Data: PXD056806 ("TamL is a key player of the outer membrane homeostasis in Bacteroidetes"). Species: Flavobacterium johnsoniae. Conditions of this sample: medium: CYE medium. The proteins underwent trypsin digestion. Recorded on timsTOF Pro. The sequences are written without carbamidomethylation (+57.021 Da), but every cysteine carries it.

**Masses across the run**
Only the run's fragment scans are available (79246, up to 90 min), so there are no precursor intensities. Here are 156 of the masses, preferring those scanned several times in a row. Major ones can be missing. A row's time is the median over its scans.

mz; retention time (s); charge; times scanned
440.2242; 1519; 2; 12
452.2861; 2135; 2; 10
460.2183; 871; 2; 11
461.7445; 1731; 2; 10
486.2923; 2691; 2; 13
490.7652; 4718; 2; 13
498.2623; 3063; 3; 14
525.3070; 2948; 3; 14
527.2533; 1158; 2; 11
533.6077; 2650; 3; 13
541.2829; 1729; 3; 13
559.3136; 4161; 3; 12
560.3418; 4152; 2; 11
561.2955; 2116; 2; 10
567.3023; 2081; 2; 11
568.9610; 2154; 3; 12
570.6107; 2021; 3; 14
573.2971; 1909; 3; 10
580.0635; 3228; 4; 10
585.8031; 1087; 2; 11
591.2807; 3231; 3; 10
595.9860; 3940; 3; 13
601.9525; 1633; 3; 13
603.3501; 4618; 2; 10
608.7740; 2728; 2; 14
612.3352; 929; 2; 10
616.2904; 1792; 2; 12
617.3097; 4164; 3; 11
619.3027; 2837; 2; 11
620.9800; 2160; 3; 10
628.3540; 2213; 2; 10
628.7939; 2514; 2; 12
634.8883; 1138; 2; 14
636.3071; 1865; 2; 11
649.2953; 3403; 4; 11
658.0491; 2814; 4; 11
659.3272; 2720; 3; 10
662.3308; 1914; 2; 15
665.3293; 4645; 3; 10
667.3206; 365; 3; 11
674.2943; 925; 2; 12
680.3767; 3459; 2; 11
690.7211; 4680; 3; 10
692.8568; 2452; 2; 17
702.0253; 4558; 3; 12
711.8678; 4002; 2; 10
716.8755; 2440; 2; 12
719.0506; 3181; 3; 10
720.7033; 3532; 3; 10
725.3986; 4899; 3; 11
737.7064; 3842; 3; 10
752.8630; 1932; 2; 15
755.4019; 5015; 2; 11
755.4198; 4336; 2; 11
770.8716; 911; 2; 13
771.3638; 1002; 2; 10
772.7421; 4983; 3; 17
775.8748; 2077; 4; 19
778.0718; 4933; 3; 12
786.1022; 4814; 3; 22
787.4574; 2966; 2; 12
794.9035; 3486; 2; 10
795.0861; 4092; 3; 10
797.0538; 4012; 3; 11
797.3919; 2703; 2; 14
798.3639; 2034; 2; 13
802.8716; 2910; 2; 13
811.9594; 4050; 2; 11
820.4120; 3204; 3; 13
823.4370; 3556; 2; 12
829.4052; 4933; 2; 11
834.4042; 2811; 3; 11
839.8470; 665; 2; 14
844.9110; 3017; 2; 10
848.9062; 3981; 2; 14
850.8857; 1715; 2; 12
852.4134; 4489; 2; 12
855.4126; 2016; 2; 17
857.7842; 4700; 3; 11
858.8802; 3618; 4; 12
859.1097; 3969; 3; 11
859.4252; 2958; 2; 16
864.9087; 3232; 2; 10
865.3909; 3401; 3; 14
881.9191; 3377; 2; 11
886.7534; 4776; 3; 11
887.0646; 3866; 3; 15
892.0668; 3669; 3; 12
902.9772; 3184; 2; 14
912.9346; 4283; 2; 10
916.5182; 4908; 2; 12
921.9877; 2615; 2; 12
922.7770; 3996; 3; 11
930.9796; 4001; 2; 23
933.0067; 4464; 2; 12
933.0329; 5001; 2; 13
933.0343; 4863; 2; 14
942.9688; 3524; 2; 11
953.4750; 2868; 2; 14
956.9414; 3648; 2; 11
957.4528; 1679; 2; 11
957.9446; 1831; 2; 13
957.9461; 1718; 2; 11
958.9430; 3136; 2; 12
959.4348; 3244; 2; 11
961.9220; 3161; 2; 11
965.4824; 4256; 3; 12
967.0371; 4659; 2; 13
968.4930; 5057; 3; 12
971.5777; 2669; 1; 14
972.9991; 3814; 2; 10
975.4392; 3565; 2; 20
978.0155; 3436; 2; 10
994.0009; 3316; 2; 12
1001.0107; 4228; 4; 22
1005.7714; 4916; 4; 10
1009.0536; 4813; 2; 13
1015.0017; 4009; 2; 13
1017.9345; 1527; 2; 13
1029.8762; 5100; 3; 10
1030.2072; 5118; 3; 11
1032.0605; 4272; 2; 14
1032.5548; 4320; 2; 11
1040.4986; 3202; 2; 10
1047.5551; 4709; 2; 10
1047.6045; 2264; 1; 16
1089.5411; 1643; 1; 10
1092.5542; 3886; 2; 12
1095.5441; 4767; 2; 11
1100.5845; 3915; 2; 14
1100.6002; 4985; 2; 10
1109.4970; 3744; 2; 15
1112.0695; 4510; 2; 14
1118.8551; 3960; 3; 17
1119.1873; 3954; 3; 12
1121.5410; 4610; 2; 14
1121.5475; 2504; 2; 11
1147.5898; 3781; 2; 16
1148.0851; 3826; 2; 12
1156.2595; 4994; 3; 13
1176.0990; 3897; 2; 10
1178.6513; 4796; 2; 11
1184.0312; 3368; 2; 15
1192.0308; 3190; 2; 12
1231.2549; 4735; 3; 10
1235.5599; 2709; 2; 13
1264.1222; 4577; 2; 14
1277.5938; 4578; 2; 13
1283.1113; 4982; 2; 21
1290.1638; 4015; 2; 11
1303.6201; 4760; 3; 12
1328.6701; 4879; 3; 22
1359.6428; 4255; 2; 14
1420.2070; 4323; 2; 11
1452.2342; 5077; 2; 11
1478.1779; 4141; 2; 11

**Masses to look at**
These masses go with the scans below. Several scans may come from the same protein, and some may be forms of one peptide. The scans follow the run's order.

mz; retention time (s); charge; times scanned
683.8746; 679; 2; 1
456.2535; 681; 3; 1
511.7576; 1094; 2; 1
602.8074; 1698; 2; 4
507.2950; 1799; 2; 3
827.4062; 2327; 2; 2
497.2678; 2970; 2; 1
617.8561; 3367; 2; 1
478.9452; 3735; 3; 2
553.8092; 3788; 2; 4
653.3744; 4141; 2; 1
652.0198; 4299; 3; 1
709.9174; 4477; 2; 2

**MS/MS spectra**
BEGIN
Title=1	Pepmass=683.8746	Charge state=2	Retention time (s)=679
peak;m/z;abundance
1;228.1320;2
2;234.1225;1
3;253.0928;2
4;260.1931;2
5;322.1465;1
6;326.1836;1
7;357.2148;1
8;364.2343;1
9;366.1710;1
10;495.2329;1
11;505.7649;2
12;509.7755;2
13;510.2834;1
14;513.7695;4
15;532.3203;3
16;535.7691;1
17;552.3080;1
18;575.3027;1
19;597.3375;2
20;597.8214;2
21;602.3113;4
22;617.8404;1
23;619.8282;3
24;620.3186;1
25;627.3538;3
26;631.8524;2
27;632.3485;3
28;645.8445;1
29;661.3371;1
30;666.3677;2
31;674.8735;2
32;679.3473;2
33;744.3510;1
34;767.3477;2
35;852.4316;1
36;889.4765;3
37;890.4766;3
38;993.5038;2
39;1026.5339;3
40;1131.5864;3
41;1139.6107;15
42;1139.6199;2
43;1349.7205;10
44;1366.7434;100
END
Top candidate: NIIHDNKASNLK
Conf.: 90%
Protein: Small ribosomal subunit protein bS20 (rpsT, A5FA35)
Fragment matches:
b2	228.1320
y2	260.1931
y3-NH3	357.2148
y9^2	513.7695
b5-H2O	575.3027
b11-NH3^2	602.3113
y11-H2O^2	617.8404
parent-H2O^2	674.8735
y8	889.4765
y8 13C	890.4766
b9	993.5038
y9	1026.5339
y10	1139.6199
parent	1366.7434

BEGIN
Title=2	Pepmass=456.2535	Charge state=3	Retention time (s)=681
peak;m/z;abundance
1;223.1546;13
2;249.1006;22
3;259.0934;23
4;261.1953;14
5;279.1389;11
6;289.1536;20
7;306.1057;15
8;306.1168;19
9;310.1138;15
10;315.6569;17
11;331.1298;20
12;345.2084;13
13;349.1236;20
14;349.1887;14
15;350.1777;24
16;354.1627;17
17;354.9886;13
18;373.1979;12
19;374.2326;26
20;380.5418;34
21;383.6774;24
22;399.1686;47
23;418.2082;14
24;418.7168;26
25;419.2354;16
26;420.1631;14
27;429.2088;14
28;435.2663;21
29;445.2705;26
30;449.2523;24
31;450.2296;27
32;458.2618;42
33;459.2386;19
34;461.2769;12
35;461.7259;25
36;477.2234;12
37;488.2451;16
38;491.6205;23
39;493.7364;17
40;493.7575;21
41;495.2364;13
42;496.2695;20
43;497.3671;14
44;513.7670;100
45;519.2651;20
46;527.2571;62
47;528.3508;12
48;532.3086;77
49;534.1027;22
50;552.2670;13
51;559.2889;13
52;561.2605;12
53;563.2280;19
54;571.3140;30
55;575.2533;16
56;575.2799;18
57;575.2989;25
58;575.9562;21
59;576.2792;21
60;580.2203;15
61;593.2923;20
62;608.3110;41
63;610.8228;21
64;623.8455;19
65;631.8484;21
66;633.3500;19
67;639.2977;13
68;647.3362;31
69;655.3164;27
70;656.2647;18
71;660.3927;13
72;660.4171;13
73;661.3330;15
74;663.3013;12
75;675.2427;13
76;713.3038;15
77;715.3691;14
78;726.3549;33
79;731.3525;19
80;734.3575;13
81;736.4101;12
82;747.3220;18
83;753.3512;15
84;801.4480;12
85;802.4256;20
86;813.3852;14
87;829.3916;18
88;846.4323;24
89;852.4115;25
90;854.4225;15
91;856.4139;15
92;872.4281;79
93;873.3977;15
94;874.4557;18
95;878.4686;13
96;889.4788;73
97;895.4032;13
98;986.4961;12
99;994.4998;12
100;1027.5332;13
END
Top candidate: NIIHDNKASNLK
Conf.: 99%
Protein: Small ribosomal subunit protein bS20 (rpsT, A5FA35)
Fragment matches:
y3	374.2326
y10^3	380.5418
y4	461.2769
b9-H2O^2	488.2451
y9^2	513.7670
y5	532.3086
b5-H2O	575.2989
b5-NH3	576.2792
b11^2	610.8228
y6	660.3927
y8	889.4788

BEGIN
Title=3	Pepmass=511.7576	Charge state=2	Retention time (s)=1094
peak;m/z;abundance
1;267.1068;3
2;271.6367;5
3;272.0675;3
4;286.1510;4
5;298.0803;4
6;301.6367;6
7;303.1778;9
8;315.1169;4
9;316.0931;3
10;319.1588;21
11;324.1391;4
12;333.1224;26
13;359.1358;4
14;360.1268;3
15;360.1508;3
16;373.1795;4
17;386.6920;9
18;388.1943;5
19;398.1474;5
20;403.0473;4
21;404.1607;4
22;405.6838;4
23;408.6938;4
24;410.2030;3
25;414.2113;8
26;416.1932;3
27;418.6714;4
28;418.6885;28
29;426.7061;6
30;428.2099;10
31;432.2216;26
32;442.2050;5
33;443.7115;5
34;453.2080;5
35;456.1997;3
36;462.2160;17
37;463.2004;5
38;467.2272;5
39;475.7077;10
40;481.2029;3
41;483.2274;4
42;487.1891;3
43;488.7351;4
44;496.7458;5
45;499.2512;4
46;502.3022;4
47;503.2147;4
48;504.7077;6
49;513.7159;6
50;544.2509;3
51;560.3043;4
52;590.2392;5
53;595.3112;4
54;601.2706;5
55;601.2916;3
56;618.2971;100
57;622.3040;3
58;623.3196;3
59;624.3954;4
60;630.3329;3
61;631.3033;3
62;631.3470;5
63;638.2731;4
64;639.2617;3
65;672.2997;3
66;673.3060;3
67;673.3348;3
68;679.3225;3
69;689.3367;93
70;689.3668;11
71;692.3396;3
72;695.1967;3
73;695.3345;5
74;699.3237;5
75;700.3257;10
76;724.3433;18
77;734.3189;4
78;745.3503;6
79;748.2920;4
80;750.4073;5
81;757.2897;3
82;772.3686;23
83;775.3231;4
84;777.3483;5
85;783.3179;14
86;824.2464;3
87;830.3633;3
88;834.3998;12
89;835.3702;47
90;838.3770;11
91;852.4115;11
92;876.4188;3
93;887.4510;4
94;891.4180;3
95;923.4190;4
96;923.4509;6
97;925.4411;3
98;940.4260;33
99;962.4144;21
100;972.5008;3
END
Top candidate: VAQELYDGK
Conf.: 70%
Close rivals: something unlisted, 30%
Protein: Membrane fusion protein, cobalt-zinc-cadmium efflux system (SAMN05444388_1217, A0A1M5VXF2), if the peptide is right
Fragment matches:
y3	319.1588
b4-H2O	410.2030
y7^2	426.7061
b4	428.2099
y5	595.3112
y6	724.3433
y7-H2O	834.3998
y7-NH3	835.3702
y7	852.4115
b8	876.4188
y8	923.4509

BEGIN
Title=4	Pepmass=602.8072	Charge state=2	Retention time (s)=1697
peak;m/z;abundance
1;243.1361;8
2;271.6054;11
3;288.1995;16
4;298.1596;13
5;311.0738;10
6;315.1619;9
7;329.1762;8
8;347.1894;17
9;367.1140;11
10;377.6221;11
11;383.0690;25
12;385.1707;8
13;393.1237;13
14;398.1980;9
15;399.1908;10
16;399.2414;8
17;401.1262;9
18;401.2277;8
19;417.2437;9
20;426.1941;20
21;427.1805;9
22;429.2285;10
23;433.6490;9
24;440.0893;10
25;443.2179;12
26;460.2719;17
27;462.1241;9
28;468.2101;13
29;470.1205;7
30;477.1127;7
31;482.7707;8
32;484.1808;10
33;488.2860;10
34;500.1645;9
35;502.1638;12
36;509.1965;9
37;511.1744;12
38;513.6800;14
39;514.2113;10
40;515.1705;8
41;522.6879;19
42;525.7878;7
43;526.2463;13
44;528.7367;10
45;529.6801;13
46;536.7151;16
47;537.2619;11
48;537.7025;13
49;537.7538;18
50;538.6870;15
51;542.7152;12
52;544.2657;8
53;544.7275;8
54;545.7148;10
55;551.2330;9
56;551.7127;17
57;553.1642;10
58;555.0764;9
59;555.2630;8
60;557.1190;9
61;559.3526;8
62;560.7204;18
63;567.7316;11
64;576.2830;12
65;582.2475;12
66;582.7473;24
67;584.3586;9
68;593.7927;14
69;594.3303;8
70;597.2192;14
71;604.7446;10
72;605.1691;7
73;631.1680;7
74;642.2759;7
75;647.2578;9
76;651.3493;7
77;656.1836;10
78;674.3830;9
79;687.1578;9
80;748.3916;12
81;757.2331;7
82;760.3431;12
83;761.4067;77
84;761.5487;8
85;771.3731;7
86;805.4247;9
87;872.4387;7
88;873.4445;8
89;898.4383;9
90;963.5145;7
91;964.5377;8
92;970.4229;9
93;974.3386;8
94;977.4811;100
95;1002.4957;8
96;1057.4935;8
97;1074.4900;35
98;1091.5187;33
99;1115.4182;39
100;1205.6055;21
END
Top candidate: LNSESDVLEAK
Conf.: 99%
Protein: Membrane fusion protein, cobalt-zinc-cadmium efflux system (SAMN05444388_1217, A0A1M5VXF2)
Fragment matches:
b3	315.1619
y3-H2O	329.1762
y3	347.1894
b4-H2O	426.1941
b4-NH3	427.1805
y4	460.2719
b5-NH3	514.2113
y10-H2O^2	537.2619
y10-NH3^2	537.7538
y5	559.3526
parent-H2O^2	593.7927
y6	674.3830
y7	761.4067
y8-H2O	872.4387
b9-NH3	970.4229
y9	977.4811
y10-NH3	1074.4900
y10	1091.5187

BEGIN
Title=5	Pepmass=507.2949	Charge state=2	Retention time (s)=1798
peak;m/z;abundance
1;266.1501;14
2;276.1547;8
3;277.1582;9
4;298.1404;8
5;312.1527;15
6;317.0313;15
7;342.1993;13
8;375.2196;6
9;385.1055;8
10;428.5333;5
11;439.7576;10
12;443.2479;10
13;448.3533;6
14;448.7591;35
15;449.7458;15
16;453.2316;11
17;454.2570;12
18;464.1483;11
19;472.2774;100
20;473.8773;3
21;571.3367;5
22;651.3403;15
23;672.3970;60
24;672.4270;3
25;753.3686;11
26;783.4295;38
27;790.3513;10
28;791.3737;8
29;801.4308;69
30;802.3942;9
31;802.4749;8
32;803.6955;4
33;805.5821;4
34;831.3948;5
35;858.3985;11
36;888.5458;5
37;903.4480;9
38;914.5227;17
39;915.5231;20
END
Top candidate: VIETVPVEK
Conf.: 65%
Close rivals: VLETVPVEK, 35%
Protein: Uncharacterized protein (SAMN05444388_10424, A0A1M5M2F8)
Fragment matches (top candidate):
y2	276.1547
b3	342.1993
y3	375.2196
b4	443.2479
y8-H2O^2	448.7591
y4-H2O	454.2570
y4	472.2774
y5	571.3367
y6	672.3970
y7-H2O	783.4295
y7	801.4308
y8	914.5227
y8 13C	915.5231

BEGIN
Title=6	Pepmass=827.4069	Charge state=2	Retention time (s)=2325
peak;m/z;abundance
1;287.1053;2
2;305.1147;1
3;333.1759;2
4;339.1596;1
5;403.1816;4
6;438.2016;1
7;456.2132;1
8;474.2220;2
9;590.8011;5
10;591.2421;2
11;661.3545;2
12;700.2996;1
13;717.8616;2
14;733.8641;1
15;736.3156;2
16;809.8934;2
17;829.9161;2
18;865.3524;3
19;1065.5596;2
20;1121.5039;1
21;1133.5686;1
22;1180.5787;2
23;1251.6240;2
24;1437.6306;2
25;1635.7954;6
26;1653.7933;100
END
Top candidate: STDVADFEKQSIDAK
Conf.: 99%
Protein: Membrane fusion protein, cobalt-zinc-cadmium efflux system (SAMN05444388_1217, A0A1M5VXF2)
Fragment matches:
y3	333.1759
b4	403.1816
b5-H2O	456.2132
b5	474.2220
y10^2	590.8011
y6	661.3545
b7	736.3156
b8	865.3524
y9	1065.5596
b10	1121.5039
y10	1180.5787
y11	1251.6240
parent	1653.7933

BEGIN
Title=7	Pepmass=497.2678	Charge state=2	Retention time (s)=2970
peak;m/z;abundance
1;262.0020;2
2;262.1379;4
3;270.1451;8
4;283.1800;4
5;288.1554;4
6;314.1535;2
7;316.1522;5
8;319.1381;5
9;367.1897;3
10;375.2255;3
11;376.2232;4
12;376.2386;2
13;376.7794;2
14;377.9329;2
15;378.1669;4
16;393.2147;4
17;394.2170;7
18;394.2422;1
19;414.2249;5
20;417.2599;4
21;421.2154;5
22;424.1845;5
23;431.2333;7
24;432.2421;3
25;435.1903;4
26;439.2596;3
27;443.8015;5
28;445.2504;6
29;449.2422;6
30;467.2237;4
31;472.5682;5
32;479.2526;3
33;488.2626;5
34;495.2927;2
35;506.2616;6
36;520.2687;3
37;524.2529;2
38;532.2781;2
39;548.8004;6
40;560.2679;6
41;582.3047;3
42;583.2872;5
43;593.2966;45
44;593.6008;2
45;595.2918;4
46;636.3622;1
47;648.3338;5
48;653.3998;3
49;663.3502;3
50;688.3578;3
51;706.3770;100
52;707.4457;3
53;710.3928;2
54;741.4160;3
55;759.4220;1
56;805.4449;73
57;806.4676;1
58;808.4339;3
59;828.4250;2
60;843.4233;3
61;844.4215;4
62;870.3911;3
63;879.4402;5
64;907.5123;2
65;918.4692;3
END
Top candidate: STVISMIDK
Conf.: 99%
Protein: Small ribosomal subunit protein bS20 (rpsT, A5FA35)
Fragment matches:
y2	262.1379
b3-H2O	270.1451
b3	288.1554
y3	375.2255
y7-H2O^2	394.2170
int. VISM	431.2333
b5	488.2626
y4	506.2616
y5	593.2966
y6-H2O	688.3578
y6	706.3770
y7	805.4449

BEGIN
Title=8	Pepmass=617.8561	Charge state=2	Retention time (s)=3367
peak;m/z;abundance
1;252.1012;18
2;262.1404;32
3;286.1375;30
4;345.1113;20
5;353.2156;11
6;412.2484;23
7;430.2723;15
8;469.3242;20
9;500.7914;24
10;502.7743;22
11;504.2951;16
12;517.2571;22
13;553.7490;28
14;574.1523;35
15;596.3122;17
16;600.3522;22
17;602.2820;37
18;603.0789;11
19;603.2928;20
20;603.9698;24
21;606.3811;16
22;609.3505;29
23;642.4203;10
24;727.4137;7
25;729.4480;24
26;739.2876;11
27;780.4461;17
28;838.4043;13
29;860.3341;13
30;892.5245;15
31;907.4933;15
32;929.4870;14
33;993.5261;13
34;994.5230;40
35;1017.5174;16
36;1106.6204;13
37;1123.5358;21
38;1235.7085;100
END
Top candidate: KLSTVISMIDK
Conf.: 99%
Protein: Small ribosomal subunit protein bS20 (rpsT, A5FA35)
Fragment matches:
y2	262.1404
b4-H2O	412.2484
b4	430.2723
parent-NH3^2	609.3505
b6	642.4203
b7	729.4480
y9	993.5261
y10	1106.6204

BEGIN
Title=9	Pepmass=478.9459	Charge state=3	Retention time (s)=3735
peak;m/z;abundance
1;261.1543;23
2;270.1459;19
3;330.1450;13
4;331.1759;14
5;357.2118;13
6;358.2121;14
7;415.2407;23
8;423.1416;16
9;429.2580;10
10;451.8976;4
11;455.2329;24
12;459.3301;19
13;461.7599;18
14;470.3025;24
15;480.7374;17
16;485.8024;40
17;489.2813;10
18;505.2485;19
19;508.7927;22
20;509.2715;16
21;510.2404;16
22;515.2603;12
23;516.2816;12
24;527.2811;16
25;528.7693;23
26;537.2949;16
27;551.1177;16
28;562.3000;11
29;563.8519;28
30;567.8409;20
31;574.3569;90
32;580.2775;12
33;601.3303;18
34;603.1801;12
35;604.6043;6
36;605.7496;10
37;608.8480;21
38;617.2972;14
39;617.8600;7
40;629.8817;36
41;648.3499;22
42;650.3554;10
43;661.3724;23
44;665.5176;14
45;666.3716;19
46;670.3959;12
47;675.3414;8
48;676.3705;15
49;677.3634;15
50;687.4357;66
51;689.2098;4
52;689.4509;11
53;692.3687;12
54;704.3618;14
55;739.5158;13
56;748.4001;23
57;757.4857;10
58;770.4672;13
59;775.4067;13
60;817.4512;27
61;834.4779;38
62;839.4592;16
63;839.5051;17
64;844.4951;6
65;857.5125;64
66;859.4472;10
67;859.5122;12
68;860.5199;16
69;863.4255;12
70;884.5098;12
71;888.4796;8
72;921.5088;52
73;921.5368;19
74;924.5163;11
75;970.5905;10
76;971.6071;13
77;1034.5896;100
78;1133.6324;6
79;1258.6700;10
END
Top candidate: LSTVISM[Oxidation]IDKLAK
Conf.: 99%
Protein: Small ribosomal subunit protein bS20 (rpsT, A5FA35)
Fragment matches:
int. IDK	357.2118
y4	459.3301
y9-H2O^2	508.7927
y5	574.3569
y11-H2O^2	608.8480
y11^2	617.8600
y12^2	661.3724
y6	687.4357
b7	748.4001
y7-NH3	817.4512
y7	834.4779
y8-CH4SO	857.5125
y8	921.5088
y9-CH4SO	970.5905
y9	1034.5896

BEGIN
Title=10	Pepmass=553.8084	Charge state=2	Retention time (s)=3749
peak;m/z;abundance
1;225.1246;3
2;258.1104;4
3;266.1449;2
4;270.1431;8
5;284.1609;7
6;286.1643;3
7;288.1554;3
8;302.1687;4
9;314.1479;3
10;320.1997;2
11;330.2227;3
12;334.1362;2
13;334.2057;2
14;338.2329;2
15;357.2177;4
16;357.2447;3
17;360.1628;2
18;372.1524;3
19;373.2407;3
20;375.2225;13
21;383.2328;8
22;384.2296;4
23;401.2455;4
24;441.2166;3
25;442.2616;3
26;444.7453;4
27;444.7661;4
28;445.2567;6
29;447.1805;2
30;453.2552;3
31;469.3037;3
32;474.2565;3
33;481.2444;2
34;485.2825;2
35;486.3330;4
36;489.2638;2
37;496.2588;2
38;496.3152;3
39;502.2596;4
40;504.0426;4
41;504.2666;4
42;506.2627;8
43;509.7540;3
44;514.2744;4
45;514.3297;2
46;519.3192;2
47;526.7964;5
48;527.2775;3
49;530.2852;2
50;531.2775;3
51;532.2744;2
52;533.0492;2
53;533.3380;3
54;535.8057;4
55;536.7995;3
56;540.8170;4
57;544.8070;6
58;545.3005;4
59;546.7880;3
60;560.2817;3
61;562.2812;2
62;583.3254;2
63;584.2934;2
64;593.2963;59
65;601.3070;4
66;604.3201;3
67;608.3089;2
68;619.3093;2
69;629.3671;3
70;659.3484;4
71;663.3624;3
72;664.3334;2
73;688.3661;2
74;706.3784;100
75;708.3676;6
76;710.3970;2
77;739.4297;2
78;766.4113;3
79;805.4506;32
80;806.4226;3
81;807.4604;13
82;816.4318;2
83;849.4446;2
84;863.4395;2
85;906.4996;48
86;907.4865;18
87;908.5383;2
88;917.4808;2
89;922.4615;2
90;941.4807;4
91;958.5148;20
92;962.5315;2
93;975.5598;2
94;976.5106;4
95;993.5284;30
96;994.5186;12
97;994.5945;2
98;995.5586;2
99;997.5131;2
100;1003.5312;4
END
Against scan 7, the neutral mass is about 113.08 Da heavier. Recurring here: scan 7's y3, y4, y5, y6 and y7. Moved by the same mass: that scan's b3 to 401.2455 (b4 here).
Top candidate: LSTVISMIDK
Conf.: 99%
Protein: Small ribosomal subunit protein bS20 (rpsT, A5FA35)
Fragment matches:
int. STV-H2O	270.1431
b3-H2O	284.1609
int. STV	288.1554
b3	302.1687
y3-H2O	357.2177
y3	375.2225
b4-H2O	383.2328
b4	401.2455
y8-H2O^2	444.7453
b5-H2O	496.3152
y4	506.2627
b5	514.3297
parent-H2O^2	544.8070
parent-NH3^2	545.3005
y5	593.2963
y6-H2O	688.3661
y6	706.3784
y7	805.4506
y8	906.4996
y9-NH3	976.5106
y9	993.5284

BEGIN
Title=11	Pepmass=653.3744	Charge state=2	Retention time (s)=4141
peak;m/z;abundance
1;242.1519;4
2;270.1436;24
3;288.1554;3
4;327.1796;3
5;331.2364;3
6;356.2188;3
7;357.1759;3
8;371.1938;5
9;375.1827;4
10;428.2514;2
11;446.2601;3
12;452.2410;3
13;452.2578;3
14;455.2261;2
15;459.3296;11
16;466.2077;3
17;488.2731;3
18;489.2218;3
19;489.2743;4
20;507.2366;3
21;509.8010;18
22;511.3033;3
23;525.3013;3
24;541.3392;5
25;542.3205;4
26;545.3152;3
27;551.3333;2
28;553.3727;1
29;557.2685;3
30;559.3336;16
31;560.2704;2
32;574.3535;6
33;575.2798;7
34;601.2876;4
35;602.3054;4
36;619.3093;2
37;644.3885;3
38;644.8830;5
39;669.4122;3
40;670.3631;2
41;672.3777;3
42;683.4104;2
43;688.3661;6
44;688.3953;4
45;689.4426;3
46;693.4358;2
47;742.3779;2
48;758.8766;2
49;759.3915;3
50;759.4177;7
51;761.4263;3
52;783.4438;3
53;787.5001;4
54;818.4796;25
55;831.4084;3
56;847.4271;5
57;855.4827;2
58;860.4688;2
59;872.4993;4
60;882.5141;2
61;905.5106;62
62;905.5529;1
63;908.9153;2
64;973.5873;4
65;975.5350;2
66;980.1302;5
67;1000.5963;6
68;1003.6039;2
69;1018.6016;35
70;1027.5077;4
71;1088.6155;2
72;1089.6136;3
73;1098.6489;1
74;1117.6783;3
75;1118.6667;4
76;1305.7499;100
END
Compared with scan 7, this peptide measures about 312.21 Da heavier. Shared peaks include scan 7's b3 and b5. Moved by the same mass: scan 7's y2 to 574.3535 (y5 here), y4 to 818.4796 (y7 here), y5 to 905.5106 (y8 here), y6 to 1018.6016 (y9 here), y7 to 1117.6783 (y10 here).
Top candidate: STVISMIDKLAK
Conf.: 99%
Protein: Small ribosomal subunit protein bS20 (rpsT, A5FA35)
Fragment matches:
b3-H2O	270.1436
b3	288.1554
y3	331.2364
int. DKLA	428.2514
y4	459.3296
b5	488.2731
y9^2	509.8010
y10^2	559.3336
y5	574.3535
b6	619.3093
y7	818.4796
b8	847.4271
y8	905.5106
b9	975.5350
y9-H2O	1000.5963
y9	1018.6016
b10	1088.6155
y10	1117.6783
parent	1305.7499

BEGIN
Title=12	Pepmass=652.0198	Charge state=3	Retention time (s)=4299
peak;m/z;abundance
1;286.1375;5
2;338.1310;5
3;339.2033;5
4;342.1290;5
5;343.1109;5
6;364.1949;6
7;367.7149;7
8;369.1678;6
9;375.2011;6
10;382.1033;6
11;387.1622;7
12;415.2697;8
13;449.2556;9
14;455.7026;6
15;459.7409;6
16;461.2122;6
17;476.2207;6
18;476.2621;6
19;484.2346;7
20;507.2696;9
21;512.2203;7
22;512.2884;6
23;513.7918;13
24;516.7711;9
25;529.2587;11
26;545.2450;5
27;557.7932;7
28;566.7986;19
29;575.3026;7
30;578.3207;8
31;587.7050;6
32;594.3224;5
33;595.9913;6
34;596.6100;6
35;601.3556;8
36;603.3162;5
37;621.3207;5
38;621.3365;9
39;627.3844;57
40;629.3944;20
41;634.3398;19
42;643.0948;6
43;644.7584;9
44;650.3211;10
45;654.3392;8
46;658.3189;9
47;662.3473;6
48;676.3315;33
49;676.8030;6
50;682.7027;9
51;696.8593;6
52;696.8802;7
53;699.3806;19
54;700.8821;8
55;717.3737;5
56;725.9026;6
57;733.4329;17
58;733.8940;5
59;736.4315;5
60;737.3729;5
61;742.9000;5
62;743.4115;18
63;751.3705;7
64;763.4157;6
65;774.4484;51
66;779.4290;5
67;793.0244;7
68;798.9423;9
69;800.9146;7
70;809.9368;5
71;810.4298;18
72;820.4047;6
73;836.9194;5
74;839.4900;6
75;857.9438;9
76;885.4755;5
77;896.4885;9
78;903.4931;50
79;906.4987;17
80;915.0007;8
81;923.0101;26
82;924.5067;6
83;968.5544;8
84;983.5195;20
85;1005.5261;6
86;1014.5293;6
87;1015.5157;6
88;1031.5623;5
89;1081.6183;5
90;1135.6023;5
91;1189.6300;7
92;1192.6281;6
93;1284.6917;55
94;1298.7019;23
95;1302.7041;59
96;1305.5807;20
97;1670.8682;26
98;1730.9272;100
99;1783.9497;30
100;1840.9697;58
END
Top candidate: LGIDASVTTLSYPDKVFK
Conf.: 99%
Protein: Membrane fusion protein, cobalt-zinc-cadmium efflux system (SAMN05444388_1217, A0A1M5VXF2)
Fragment matches:
y13-H2O^2	733.8940
y13^2	742.9000
y7	896.4885
y8	983.5195
y11	1298.7019
y15	1670.8682
y16	1783.9497
y17	1840.9697
Likely interfering peptide: LGTQEFPEILR/2 at m/z 651.85, with b5 529.2587, y5 627.3844, b6 676.3315, y6 774.4484, y7 903.4931, b9 1015.5157, y10 1189.6300

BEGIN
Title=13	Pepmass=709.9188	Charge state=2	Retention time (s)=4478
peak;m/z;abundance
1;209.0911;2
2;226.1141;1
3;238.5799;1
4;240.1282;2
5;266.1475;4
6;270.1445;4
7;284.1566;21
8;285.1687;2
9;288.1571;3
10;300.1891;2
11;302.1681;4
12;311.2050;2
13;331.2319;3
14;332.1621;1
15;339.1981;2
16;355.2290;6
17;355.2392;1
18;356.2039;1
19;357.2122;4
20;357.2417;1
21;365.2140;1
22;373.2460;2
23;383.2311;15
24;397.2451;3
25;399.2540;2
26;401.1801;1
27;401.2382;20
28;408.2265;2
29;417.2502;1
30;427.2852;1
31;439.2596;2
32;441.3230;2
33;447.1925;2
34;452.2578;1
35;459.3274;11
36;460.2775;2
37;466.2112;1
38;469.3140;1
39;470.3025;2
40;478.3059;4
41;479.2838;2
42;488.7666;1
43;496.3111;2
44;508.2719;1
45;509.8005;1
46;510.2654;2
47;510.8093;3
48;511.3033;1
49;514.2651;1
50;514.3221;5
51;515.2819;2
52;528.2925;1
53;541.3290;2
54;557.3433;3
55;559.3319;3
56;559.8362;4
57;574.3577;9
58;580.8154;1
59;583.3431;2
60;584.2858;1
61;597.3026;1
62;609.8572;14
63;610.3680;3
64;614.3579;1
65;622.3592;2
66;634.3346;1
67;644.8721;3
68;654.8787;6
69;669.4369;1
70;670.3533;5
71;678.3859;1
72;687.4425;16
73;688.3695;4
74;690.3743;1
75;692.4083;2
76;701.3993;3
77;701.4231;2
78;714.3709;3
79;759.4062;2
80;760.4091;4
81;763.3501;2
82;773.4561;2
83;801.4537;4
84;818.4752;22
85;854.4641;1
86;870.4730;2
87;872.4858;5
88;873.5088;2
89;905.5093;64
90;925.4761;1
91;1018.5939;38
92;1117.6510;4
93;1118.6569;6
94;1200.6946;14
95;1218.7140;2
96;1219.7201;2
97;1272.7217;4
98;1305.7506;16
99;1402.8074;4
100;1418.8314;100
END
Against scan 9, the neutral mass is about 15.99 Da lighter. Recurring here: that scan's y4, y5 and y6. Shifted by that mass, divided by the ion's charge: that scan's y7 to 818.4752, y8 to 905.5093, y9 to 1018.5939, y11^2 to 609.8572.
Top candidate: LSTVISMIDKLAK
Conf.: 99%
Protein: Small ribosomal subunit protein bS20 (rpsT, A5FA35)
Fragment matches:
int. STV-H2O	270.1445
b3-H2O	284.1566
int. STV	288.1571
int. VIS	300.1891
b3	302.1681
y3	331.2319
int. ISM	332.1621
int. IDK	357.2122
a4	373.2460
b4-H2O	383.2311
b4	401.2382
int. SMID	447.1925
y4	459.3274
b5-H2O	496.3111
y9^2	509.8005
b5	514.3221
y10^2	559.3319
y5	574.3577
b6-H2O	583.3431
y11^2	609.8572
y12-NH3^2	644.8721
y6-H2O	669.4369
y6	687.4425
parent-NH3^2	701.3993
y7-NH3	801.4537
y7	818.4752
y8	905.5093
y9	1018.5939
y10	1117.6510
y11-H2O	1200.6946
y11	1218.7140
y11 13C	1219.7201
b12	1272.7217
y12	1305.7506
parent	1418.8314

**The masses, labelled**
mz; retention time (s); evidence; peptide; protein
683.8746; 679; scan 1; NIIHDNKASNLK; rpsT
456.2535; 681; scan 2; NIIHDNKASNLK; rpsT
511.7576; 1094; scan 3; VAQELYDGK (uncertain); Membrane fusion protein, cobalt-zinc-cadmium efflux system (A0A1M5VXF2), if the peptide is right
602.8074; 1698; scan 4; LNSESDVLEAK; Membrane fusion protein, cobalt-zinc-cadmium efflux system (A0A1M5VXF2)
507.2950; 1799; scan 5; VIETVPVEK (I or L uncertain); Uncharacterized protein (A0A1M5M2F8)
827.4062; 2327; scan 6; STDVADFEKQSIDAK; Membrane fusion protein, cobalt-zinc-cadmium efflux system (A0A1M5VXF2)
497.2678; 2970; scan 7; STVISMIDK; rpsT
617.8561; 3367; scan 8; KLSTVISMIDK; rpsT
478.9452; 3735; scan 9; LSTVISM[Oxidation]IDKLAK; rpsT
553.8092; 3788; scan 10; LSTVISMIDK; rpsT
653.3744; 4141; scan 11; STVISMIDKLAK; rpsT
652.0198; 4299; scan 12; LGIDASVTTLSYPDKVFK; Membrane fusion protein, cobalt-zinc-cadmium efflux system (A0A1M5VXF2)
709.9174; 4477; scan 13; LSTVISMIDKLAK; rpsT

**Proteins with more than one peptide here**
- Scans 1, 2, 7, 8, 9, 10, 11 and 13: 6 peptides of Small ribosomal subunit protein bS20 (rpsT, A5FA35). These scans cover residues 47-60 and 62-73 of its 83 residues.
- Scans 4, 6 and 12: 3 peptides of Membrane fusion protein, cobalt-zinc-cadmium efflux system (SAMN05444388_1217, A0A1M5VXF2). These scans cover residues 102-116, 137-147 and 229-246 of its 361 residues. Scan 3 may belong here too.